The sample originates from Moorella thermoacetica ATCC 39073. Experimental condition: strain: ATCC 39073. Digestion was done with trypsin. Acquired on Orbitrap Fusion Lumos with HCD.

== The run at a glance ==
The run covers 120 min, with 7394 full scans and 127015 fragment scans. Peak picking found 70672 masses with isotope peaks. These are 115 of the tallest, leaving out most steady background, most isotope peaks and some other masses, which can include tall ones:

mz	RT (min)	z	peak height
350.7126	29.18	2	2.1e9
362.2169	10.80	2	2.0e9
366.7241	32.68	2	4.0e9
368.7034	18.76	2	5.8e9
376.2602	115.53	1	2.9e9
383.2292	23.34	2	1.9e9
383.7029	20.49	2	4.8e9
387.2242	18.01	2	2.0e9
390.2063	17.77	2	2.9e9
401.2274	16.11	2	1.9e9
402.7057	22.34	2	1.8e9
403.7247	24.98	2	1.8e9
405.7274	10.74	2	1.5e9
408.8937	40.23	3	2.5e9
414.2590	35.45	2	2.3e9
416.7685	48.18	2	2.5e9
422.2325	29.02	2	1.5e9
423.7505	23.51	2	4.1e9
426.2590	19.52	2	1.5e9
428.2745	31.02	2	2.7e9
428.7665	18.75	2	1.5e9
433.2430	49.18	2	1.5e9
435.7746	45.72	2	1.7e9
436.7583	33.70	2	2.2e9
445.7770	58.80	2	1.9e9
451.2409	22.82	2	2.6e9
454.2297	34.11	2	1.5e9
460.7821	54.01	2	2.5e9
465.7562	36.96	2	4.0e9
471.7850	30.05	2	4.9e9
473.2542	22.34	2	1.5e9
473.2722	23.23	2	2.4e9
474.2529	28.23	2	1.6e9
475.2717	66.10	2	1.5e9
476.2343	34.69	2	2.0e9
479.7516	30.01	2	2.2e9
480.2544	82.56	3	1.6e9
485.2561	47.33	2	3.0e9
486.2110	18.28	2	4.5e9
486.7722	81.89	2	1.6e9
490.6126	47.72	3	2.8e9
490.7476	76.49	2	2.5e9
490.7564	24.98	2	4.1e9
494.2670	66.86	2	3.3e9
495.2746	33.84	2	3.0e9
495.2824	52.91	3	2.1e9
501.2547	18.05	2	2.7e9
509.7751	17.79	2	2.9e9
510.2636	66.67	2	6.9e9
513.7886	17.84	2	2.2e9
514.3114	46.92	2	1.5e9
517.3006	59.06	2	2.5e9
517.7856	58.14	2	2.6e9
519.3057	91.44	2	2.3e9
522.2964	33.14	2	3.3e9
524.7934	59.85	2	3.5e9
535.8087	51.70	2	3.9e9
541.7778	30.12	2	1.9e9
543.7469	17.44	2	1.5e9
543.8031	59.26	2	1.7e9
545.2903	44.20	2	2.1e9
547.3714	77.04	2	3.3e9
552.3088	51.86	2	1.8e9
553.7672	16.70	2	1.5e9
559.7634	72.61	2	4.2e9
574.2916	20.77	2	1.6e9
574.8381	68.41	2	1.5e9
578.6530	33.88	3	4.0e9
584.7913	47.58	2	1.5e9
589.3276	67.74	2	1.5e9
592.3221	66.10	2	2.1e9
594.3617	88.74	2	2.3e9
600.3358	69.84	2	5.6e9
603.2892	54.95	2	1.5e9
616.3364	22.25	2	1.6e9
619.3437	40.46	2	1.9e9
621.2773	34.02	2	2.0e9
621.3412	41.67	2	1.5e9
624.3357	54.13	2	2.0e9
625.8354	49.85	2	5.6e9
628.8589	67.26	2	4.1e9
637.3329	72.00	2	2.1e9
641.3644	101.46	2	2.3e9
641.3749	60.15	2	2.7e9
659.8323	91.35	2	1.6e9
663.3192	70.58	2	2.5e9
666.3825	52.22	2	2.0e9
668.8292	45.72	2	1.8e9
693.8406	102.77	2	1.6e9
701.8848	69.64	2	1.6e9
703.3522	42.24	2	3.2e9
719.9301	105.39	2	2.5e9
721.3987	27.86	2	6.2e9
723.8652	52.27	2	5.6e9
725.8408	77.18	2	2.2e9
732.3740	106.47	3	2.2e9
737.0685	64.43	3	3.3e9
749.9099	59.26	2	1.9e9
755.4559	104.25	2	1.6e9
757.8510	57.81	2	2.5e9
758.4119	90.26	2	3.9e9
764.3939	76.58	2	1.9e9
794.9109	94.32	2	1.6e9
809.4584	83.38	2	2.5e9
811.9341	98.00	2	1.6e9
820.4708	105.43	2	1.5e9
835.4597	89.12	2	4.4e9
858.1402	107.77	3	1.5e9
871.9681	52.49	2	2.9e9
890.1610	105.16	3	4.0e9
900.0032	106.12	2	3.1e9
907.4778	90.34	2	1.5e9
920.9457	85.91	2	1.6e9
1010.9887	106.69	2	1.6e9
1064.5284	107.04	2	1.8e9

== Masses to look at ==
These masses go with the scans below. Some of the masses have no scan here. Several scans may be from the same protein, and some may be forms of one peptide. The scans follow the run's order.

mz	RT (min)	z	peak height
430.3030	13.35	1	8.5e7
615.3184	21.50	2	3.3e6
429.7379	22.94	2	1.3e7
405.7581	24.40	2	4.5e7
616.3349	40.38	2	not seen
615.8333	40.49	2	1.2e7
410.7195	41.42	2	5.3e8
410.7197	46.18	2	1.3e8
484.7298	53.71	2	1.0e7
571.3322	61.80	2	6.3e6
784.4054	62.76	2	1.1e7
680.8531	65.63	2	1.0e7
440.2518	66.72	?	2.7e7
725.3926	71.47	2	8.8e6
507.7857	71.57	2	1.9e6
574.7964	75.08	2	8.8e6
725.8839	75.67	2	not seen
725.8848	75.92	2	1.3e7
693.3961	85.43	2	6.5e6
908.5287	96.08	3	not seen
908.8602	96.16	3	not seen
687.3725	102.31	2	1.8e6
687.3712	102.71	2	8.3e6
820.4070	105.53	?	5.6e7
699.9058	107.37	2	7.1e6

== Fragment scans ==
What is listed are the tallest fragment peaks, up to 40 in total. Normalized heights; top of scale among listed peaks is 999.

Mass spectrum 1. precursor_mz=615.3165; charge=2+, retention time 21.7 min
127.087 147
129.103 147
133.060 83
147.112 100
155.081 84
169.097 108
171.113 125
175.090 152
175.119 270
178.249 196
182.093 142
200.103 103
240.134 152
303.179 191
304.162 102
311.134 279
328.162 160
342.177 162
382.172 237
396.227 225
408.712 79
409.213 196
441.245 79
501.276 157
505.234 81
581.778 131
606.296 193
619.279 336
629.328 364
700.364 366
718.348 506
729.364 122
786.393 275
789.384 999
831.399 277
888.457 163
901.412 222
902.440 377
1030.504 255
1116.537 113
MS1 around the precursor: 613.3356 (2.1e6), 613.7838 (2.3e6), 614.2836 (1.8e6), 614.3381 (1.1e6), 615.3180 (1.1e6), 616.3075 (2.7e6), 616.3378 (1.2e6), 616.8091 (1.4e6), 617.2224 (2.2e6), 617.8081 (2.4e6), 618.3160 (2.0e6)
Potential peptides: none found
A peptide near this m/z would explain some peaks: QAQAMAPVEER, charge 2, m/z 615.30; its peaks: y1 175.12, b2 200.10, y2 304.16, b3 328.16, y5 629.33, y6 700.36, y7 831.40, y8 902.44, y9 1030.50

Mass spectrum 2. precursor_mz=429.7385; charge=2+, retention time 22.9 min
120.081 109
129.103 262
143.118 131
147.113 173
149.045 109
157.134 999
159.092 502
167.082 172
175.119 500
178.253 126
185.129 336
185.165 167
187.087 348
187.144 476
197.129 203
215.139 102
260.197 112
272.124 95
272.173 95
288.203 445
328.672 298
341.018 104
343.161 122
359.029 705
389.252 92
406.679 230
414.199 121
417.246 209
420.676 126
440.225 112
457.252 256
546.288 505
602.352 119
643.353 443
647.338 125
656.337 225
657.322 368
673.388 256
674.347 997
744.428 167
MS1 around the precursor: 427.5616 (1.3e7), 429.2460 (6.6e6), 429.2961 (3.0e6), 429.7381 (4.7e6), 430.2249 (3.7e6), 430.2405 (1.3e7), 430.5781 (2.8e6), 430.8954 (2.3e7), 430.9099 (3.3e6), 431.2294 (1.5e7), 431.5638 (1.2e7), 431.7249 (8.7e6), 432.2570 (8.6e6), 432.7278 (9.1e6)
Potential peptides:
* ALQEELR (very strong, 99%)
Interpreted peaks:
mz,ion
157.13,a2
674.35,y5
546.29,y4
175.12,y1
288.20,y2
657.32,y5-NH3
185.13,b2
328.67,y5-H2O²⁺
656.34,y5-H2O
417.25,y3

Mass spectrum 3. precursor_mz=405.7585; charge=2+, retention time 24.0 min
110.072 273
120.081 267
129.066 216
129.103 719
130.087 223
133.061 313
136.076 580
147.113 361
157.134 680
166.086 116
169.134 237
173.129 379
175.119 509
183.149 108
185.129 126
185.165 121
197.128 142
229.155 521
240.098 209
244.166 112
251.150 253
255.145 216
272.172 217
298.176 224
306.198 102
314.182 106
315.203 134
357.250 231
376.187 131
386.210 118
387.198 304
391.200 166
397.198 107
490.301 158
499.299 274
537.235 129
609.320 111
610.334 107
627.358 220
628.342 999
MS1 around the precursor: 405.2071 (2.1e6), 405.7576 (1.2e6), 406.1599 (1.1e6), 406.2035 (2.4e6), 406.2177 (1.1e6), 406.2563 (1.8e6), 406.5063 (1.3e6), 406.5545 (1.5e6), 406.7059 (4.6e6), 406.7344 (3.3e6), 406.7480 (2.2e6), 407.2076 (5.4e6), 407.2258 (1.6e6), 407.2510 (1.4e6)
Potential peptides:
* SLPVGLPK (very weak, 35%)
Interpreted peaks:
mz,ion
129.10,y1-H2O
173.13,a2
147.11,y1
357.25,y3
298.18,b3
130.09,y1-NH3
244.17,y2

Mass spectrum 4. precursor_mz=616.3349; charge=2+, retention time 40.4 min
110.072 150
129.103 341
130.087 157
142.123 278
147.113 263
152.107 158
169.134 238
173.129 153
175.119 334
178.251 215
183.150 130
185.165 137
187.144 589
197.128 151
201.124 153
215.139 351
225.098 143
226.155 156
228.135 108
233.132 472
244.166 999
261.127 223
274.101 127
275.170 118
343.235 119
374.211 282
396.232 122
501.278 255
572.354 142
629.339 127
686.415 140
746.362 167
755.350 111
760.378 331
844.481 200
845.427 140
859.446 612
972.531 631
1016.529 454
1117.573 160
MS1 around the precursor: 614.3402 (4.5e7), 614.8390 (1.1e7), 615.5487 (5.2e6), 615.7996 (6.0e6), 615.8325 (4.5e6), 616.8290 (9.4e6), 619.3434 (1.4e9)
Potential peptides:
* LTGDGTTIEVPK at M+1 (very strong, 99%)
Interpreted peaks:
mz,ion
244.17,y2
187.14,a2
1016.53,y10
215.14,b2
129.10,y1-H2O
147.11,y1
844.48,y8
1117.57,y11
130.09,y1-NH3
226.16,y2-H2O
197.13,b2-H2O
686.42,y6
343.24,y3

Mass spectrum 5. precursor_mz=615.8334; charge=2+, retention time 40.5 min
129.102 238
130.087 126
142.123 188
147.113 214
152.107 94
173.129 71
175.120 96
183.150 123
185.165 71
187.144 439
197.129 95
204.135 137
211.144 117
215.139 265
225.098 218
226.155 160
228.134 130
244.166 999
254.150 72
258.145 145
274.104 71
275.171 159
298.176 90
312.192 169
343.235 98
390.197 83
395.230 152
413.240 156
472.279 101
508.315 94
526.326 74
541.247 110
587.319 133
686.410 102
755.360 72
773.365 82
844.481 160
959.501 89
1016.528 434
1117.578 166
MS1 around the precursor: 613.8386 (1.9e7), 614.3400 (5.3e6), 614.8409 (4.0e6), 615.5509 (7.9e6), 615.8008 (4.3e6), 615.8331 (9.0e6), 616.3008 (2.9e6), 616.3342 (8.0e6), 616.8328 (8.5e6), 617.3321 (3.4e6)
Potential peptides:
* LTGDGTTIEVPK (very strong, 99%)
Interpreted peaks:
mz,ion
244.17,y2
187.14,a2
1016.53,y10
215.14,b2
129.10,y1-H2O
147.11,y1
1117.58,y11
226.16,y2-H2O
844.48,y8
130.09,y1-NH3
686.41,y6
472.28,y4
343.24,y3
197.13,b2-H2O
959.50,y9
254.15,b3-H2O
274.10,internal TGD

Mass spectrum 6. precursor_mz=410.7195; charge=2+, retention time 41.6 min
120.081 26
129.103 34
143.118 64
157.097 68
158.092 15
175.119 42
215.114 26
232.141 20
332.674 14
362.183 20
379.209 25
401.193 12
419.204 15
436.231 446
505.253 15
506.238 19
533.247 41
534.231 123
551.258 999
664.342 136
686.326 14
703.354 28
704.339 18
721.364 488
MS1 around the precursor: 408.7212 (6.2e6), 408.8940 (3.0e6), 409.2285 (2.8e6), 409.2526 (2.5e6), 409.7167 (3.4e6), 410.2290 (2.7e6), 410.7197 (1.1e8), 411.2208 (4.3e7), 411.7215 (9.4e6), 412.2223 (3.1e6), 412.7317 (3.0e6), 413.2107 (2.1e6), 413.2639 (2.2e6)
Potential peptides:
* VGEVM(ox)AAK (very weak, 30%)
Interpreted peaks:
mz,ion
721.36,y7
436.23,y4
664.34,y6
157.10,b2
129.10,a2
703.35,y7-H2O
704.34,y7-NH3
419.20,y4-NH3
332.67,y6²⁺

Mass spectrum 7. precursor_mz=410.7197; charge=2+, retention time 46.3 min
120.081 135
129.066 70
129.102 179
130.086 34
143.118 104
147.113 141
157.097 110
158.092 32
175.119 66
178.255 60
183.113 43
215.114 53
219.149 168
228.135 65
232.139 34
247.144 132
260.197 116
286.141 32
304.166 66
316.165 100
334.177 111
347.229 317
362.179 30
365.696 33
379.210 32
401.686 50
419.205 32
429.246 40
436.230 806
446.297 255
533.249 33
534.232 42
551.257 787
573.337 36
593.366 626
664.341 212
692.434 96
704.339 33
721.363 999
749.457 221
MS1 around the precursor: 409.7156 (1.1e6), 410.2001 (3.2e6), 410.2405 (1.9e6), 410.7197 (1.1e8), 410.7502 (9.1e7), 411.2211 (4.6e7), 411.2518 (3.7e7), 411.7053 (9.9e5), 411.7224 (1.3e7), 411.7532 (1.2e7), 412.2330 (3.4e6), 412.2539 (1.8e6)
Potential peptides:
* VGEVM(ox)AAK (weak, 50%)
Interpreted peaks:
mz,ion
721.36,y7
436.23,y4
664.34,y6
129.10,a2
147.11,y1
157.10,b2
130.09,y1-NH3
704.34,y7-NH3
286.14,b3
419.21,y4-NH3
Probably mixed in: AGVFVSLK, charge 2, m/z 410.75; its peaks: b2 129.07, b3 228.14, y2 260.20, y3 347.23, y4 446.30, y7 749.46

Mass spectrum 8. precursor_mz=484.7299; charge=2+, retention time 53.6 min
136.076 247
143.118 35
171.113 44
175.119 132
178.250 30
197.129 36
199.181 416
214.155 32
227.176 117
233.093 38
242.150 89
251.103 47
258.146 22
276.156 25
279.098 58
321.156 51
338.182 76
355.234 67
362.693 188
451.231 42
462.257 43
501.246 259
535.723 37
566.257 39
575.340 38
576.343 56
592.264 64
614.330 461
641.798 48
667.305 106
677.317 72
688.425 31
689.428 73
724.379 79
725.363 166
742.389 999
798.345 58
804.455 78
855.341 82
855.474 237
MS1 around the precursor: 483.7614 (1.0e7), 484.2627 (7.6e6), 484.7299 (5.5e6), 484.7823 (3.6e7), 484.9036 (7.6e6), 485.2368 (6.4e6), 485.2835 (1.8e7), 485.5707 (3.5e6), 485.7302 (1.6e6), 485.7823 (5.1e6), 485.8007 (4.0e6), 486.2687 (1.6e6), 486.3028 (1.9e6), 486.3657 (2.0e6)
Potential peptides:
* LGMTDFER (strong, 90%)
Interpreted peaks:
mz,ion
175.12,y1
667.31,y5
798.35,y6
171.11,b2
451.23,y3
566.26,y4
143.12,a2
Probably mixed in: ILQIYYR, charge 2, m/z 484.78; its peaks: b2 227.18, y2 338.18, b3 355.23, y3 501.25, y4 614.33, y5 742.39, y6 855.47

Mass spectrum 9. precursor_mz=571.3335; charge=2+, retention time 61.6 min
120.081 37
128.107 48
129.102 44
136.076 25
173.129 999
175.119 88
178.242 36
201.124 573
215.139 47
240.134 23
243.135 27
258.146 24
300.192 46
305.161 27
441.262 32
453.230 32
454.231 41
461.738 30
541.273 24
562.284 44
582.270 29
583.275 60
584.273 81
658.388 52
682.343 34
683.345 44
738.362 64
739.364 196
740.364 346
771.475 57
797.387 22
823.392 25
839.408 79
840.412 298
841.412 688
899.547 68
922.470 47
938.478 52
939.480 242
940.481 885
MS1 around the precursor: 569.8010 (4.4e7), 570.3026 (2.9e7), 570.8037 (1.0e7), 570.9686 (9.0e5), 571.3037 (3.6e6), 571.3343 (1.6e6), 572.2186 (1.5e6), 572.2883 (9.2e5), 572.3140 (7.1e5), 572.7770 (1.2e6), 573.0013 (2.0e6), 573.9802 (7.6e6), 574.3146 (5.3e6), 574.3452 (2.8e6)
Potential peptides:
* LEQLQEIIR (strong, 90%)
Interpreted peaks:
mz,ion
175.12,y1
899.55,y7
771.48,y6
658.39,y5
215.14,a2
441.26,y7-H2O²⁺
243.14,b2
Probably mixed in: TVVTGVEMFR, charge 2, m/z 569.80; its peaks: b2 201.12, b3 300.19, y3 453.23, y4 582.27, y6 738.36, y7 839.41, y8 938.48

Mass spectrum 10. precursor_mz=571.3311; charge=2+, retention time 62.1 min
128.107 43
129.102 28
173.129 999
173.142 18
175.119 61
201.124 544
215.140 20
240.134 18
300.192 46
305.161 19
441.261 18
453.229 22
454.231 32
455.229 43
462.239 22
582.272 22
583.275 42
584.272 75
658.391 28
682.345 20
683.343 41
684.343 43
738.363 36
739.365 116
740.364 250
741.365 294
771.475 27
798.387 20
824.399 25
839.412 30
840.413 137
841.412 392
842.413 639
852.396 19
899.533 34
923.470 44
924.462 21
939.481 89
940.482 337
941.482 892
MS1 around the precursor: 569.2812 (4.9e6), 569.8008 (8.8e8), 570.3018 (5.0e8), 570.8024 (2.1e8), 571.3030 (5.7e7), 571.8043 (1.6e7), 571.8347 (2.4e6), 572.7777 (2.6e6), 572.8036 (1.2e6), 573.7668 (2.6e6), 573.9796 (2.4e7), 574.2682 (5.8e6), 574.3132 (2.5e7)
Same precursor as scan 9. Recurring here: that scan's y1, y5, y6 and y7.
Potential peptides:
* LEQLQEIIR (strong, 90%)
Interpreted peaks:
mz,ion
175.12,y1
899.53,y7
658.39,y5
771.48,y6
215.14,a2
441.26,y7-H2O²⁺
Probably mixed in: TVVTGVEMFR, charge 2, m/z 569.80; its peaks: b2 201.12, b3 300.19, y3 453.23, y4 582.27, y6 738.36, y7 839.41

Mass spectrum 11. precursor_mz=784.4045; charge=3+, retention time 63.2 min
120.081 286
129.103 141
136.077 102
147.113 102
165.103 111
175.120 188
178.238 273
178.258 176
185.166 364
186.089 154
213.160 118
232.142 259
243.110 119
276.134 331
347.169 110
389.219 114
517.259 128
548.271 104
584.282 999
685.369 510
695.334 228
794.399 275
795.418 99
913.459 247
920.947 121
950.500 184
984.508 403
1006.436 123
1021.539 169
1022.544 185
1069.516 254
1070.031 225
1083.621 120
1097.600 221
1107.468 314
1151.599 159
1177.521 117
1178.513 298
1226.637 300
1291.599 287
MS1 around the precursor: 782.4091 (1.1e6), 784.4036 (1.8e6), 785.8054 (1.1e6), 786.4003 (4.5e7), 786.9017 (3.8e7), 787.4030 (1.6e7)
Potential peptides: unassigned
A peptide near this m/z would explain some peaks: GQGVELAEVPLQDGR, charge 2, m/z 784.41; its peaks: y1 175.12, b2 186.09, y2 232.14, b3 243.11, y3 347.17, y9 984.51, y10 1097.60, y11 1226.64

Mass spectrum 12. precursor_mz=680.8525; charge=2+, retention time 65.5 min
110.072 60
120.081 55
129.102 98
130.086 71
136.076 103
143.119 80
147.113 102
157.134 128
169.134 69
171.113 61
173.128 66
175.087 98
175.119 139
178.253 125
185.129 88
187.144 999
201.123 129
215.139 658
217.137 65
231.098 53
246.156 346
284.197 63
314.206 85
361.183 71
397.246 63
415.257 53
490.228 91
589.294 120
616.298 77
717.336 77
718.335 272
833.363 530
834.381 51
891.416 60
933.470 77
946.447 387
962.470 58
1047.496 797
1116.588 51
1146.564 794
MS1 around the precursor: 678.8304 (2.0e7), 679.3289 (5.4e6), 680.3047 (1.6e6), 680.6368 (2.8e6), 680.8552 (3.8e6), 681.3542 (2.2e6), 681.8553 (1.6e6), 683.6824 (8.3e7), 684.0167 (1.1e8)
Potential peptides:
* TIVTLDEVEDAR (very strong, 99%)
Interpreted peaks:
mz,ion
187.14,a2
1047.50,y9
1146.56,y10
215.14,b2
833.36,y7
946.45,y8
246.16,y2
718.34,y6
175.12,y1
201.12,internal VT
589.29,y5
490.23,y4
314.21,b3
361.18,y3
173.13,internal VT-CO
397.25,b4-H2O
415.26,b4

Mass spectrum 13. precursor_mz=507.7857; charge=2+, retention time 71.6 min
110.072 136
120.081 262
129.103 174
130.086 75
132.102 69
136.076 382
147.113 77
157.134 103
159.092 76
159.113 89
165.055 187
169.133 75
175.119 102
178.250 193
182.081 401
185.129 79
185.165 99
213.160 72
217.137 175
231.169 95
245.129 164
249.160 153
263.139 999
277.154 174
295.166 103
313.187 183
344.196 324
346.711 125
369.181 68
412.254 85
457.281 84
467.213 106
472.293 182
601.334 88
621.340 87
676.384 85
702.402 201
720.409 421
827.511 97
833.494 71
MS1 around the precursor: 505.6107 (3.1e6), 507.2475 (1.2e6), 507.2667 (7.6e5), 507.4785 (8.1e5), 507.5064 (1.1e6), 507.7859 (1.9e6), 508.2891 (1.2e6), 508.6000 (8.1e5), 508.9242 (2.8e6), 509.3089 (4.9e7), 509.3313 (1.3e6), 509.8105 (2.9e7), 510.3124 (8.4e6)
Potential peptides:
* LAQVLENNL at M+1 (weak, 40%)
Interpreted peaks:
mz,ion
313.19,b3
157.13,a2
412.25,b4
185.13,b2
132.10,y1

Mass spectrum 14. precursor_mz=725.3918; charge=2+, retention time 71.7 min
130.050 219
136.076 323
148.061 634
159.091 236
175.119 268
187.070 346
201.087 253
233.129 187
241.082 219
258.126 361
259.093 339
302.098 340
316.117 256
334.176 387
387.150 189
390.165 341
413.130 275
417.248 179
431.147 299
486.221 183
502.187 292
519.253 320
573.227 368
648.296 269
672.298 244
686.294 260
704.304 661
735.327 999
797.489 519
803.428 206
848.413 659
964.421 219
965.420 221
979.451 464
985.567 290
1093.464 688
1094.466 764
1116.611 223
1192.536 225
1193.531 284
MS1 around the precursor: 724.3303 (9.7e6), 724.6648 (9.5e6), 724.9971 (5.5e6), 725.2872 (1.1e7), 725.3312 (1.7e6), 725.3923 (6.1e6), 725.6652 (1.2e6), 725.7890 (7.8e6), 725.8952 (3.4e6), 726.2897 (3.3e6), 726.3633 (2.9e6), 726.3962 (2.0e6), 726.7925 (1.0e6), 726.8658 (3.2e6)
Potential peptides:
* YGIMSTPALVVNGK (strong, 90%)
Interpreted peaks:
mz,ion
797.49,y8
334.18,b3
136.08,imm Y
985.57,y10
1116.61,y11
417.25,y4
Probably mixed in: REEGMTPYEVMLSESQER, charge 3, m/z 724.33; its peaks: y1 175.12, y4 519.25, y5 648.30, b6 704.30, y6 735.33, y7 848.41, b8 964.42, y8 979.45, b9 1093.46, b10 1192.54

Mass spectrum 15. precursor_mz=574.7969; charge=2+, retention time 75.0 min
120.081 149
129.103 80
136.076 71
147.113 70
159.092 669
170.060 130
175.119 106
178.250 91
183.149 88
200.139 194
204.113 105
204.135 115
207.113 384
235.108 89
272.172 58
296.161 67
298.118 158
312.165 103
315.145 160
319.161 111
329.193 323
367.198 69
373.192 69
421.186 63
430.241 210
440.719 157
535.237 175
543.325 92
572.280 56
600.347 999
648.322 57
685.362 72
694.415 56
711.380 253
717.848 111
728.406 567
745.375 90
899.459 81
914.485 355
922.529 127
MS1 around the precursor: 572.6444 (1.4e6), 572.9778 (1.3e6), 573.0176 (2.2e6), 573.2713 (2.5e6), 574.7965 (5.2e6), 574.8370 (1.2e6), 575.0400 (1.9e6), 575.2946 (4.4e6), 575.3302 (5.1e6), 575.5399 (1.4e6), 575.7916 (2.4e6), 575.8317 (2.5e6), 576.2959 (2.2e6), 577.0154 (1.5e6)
Potential peptides:
* SFWQGLTPGR (very strong, 99%)
Interpreted peaks:
mz,ion
600.35,y6
159.09,imm W
728.41,y7
207.11,a2
914.49,y8
329.19,y3
711.38,y7-NH3
430.24,y4
315.15,internal WQ
120.08,imm F
175.12,y1
312.17,y3-NH3
543.33,y5
235.11,b2
421.19,b3

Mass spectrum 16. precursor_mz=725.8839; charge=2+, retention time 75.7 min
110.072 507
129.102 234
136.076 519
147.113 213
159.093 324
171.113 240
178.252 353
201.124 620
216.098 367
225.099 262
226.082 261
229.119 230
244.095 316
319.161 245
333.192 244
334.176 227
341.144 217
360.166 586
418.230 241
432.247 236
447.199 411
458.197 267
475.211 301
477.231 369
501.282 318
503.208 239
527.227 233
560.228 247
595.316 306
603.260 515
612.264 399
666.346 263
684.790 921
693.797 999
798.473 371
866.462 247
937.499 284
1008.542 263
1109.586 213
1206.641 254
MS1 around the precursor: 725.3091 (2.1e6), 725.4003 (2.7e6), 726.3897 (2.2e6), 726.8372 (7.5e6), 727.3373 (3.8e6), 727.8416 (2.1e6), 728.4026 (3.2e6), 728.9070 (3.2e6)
Compared with scan 14, the neutral mass is about 0.98 Da heavier. Shared peaks include scan 14's b3. Moved by the same mass: scan 14's y4 to 418.23, y8 to 798.47.
Potential peptides:
* YGIMSTPALVVN(deam)GK (moderate, 65%)
Interpreted peaks:
mz,ion
136.08,imm Y
798.47,y8
319.16,y3
418.23,y4
129.10,y1-H2O
334.18,b3
147.11,y1

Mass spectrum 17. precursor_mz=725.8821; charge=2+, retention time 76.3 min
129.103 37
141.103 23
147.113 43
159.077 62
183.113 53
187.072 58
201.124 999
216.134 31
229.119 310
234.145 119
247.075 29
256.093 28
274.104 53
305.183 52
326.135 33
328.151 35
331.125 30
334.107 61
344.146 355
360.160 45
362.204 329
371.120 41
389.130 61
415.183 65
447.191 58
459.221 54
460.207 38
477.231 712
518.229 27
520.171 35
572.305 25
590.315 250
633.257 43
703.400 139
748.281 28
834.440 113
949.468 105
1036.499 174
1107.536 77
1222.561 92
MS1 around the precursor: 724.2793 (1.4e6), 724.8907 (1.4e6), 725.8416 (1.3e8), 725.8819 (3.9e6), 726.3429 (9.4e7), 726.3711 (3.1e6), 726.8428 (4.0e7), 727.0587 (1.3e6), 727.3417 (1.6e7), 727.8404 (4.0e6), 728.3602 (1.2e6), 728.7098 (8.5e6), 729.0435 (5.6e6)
Potential peptides: not identified

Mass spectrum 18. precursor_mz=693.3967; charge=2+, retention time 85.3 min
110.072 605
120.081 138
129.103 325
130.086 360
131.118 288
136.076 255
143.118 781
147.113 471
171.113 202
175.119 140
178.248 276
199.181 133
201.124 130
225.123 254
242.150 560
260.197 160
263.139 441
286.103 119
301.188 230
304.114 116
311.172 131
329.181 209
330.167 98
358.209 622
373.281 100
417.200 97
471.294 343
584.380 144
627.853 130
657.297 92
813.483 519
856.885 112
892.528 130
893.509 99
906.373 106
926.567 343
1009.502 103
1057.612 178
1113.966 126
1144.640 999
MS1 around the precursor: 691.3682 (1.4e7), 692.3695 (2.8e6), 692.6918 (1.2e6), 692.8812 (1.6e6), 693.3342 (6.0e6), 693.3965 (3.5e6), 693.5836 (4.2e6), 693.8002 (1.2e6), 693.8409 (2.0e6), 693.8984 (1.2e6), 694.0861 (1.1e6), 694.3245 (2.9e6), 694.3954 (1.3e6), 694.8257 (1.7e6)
Potential peptides:
* LQSMLTQILGPGK (very strong, 99%)
Interpreted peaks:
mz,ion
1144.64,y11
143.12,internal LG-CO
358.21,y4
242.15,b2
813.48,y8
147.11,y1
130.09,y1-NH3
471.29,y5
926.57,y9
129.10,y1-H2O
225.12,b2-NH3
301.19,y3
329.18,b3
171.11,internal LG
1057.61,y10
584.38,y6
311.17,b3-H2O
627.85,y12-H2O²⁺

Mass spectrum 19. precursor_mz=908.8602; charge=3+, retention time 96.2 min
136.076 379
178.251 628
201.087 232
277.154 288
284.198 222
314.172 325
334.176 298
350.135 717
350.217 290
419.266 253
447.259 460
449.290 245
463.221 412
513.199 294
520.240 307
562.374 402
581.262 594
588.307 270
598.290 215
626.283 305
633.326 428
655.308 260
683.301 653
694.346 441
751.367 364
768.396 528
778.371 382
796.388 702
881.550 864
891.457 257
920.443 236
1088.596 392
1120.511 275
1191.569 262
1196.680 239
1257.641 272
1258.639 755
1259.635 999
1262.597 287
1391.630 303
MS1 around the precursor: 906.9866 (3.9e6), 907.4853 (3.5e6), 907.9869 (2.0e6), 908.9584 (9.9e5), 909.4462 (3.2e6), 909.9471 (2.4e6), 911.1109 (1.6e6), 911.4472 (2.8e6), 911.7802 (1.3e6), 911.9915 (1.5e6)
Potential peptides:
* VHLVIPQPSVFLQEQQPPSAAVVLK (very weak, 30%)
* VHLVIPQPSVFLQQQQPPSAAVVLK at M+1 (very weak, 20%)
Another sequence also explains some of the peaks.
Interpreted peaks (top candidate):
mz,ion
881.55,y9
562.37,b5
350.22,b3
449.29,b4

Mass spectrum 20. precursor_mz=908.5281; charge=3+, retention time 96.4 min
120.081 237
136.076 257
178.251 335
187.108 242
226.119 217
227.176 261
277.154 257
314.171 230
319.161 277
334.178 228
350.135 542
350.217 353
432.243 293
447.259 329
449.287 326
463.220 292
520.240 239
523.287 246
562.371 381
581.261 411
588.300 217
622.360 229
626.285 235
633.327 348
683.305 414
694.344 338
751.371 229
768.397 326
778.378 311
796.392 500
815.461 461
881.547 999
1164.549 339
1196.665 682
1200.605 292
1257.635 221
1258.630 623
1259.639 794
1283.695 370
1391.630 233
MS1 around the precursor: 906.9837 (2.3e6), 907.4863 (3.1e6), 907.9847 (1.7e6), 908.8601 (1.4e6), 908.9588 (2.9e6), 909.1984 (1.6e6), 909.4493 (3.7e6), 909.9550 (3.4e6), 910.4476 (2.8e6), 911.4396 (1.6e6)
Potential peptides:
* VHLVIPQPSVFLQQQQPPSAAVVLK (weak, 60%)
Interpreted peaks:
mz,ion
881.55,y9
562.37,b5
350.22,b3
449.29,b4
120.08,imm F
Probably mixed in: DVDGFSPANVGNLVIGDK, charge 2, m/z 908.96; its peaks: y3 319.16, y4 432.24, y8 815.46, y12 1196.67, y13 1283.70

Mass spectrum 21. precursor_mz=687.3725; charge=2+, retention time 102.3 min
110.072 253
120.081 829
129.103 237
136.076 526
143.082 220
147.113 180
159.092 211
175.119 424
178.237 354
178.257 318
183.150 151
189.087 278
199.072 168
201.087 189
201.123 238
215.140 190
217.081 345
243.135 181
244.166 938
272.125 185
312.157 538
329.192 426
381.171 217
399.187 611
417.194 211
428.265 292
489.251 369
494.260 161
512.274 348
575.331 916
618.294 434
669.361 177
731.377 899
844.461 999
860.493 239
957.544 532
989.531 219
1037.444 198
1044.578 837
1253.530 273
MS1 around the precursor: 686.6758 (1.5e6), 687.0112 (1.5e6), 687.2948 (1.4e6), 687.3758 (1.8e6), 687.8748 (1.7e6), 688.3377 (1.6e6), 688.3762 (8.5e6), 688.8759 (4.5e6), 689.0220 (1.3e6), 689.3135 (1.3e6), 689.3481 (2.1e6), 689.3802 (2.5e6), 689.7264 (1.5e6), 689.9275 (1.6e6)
Potential peptides:
* DTLSLIIEGGMPK (very strong, 99%)
Interpreted peaks:
mz,ion
844.46,y8
244.17,y2
731.38,y7
1044.58,y10
399.19,b4-H2O
312.16,b3-H2O
957.54,y9
618.29,y6
489.25,y5
512.27,b5-H2O
217.08,b2
189.09,a2
201.12,internal LS
129.10,y1-H2O
417.19,b4
215.14,internal TL
243.14,internal IE
147.11,y1
199.07,b2-H2O

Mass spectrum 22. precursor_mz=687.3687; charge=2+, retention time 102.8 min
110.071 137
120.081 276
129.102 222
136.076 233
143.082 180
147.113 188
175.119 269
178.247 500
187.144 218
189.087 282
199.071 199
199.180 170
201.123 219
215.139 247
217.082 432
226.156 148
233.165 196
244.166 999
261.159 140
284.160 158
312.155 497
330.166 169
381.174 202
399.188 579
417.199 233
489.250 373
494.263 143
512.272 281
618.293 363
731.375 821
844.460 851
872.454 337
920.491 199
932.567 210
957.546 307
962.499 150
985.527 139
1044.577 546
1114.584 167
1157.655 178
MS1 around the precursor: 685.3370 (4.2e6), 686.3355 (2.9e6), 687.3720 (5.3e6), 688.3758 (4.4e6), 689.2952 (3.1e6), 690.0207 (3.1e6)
The same precursor as scan 21. The peaks in common include that scan's y1, y2, y5, y6, y7, y8, y9 and y10.
Potential peptides:
* DTLSLIIEGGMPK (very strong, 99%)
Interpreted peaks:
mz,ion
244.17,y2
844.46,y8
731.38,y7
399.19,b4-H2O
1044.58,y10
312.16,b3-H2O
217.08,b2
489.25,y5
618.29,y6
957.55,y9
189.09,a2
512.27,b5-H2O
215.14,internal TL
417.20,b4
129.10,y1-H2O
201.12,internal LS
187.14,internal TL-CO
199.07,b2-H2O
147.11,y1
1157.66,y11
330.17,b3
226.16,y2-H2O

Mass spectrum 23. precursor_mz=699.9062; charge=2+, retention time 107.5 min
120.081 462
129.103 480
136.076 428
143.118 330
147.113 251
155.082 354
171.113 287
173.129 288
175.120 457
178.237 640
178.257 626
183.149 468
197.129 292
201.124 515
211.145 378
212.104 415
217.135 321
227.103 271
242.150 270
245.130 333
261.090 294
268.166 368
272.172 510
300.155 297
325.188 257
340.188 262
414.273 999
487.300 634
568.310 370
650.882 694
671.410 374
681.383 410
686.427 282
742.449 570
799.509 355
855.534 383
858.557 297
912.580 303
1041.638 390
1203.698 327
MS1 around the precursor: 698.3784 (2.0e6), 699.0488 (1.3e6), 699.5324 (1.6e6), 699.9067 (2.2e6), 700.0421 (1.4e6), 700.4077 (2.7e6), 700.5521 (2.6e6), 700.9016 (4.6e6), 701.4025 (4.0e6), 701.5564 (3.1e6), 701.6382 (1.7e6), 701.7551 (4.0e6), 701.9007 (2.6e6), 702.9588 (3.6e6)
Potential peptides:
* GIMELIAASVPGLK (strong, 90%)
Interpreted peaks:
mz,ion
414.27,y4
742.45,y8
129.10,y1-H2O
855.53,y9
671.41,y7
143.12,a2
171.11,b2
147.11,y1

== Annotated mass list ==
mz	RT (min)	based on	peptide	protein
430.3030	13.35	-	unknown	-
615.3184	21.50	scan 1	unknown	-
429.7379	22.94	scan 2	ALQEELR	Flagellar M-ring protein (Q2RKF0)
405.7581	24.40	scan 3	SLPVGLPK (only a guess)	Uncharacterized protein (Q2RG83), if the peptide is right
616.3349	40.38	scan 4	LTGDGTTIEVPK at M+1	Flagellar M-ring protein (Q2RKF0)
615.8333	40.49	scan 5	LTGDGTTIEVPK	Flagellar M-ring protein (Q2RKF0)
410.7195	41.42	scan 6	VGEVM(ox)AAK (only a guess)	Uncharacterized protein (Q2RG83), if the peptide is right
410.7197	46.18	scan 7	VGEVM(ox)AAK (only a guess)	Uncharacterized protein (Q2RG83), if the peptide is right
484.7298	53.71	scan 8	LGMTDFER	Flagellar M-ring protein (Q2RKF0)
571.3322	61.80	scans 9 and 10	LEQLQEIIR	Flagellar M-ring protein (Q2RKF0)
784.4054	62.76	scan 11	unknown	-
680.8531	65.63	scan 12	TIVTLDEVEDAR	Flagellar M-ring protein (Q2RKF0)
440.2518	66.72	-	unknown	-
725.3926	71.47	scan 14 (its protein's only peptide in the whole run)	YGIMSTPALVVNGK	Redox-active disulfide protein 2 (Q2RI13) (rests on one peptide)
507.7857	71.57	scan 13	LAQVLENNL at M+1 (only a guess)	Thioredoxin (Q2RHW4), if the peptide is right
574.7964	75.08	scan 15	SFWQGLTPGR	Flagellar M-ring protein (Q2RKF0)
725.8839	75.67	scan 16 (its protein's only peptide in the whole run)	YGIMSTPALVVN(deam)GK (uncertain)	Redox-active disulfide protein 2 (Q2RI13), if the peptide is right (rests on one peptide)
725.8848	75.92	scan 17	unknown	-
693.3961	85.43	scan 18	LQSMLTQILGPGK	Flagellar M-ring protein (Q2RKF0)
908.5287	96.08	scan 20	VHLVIPQPSVFLQQQQPPSAAVVLK (uncertain)	Flagellar M-ring protein (Q2RKF0), if the peptide is right
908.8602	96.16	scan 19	VHLVIPQPSVFLQEQQPPSAAVVLK (only a guess)	-
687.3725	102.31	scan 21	DTLSLIIEGGMPK	moaC
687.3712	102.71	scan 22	DTLSLIIEGGMPK	moaC
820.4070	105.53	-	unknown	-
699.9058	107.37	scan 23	GIMELIAASVPGLK	Flagellar M-ring protein (Q2RKF0)

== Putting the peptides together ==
- Scans 2, 4, 5, 8, 9, 10, 12, 15, 18 and 23: 8 peptides of Flagellar M-ring protein (Moth_0771, Q2RKF0). These scans cover residues 12-21, 76-87, 117-124, 131-137, 139-150, 189-202, 250-262 and 499-507 of its 524 residues. Scan 20 may belong here too.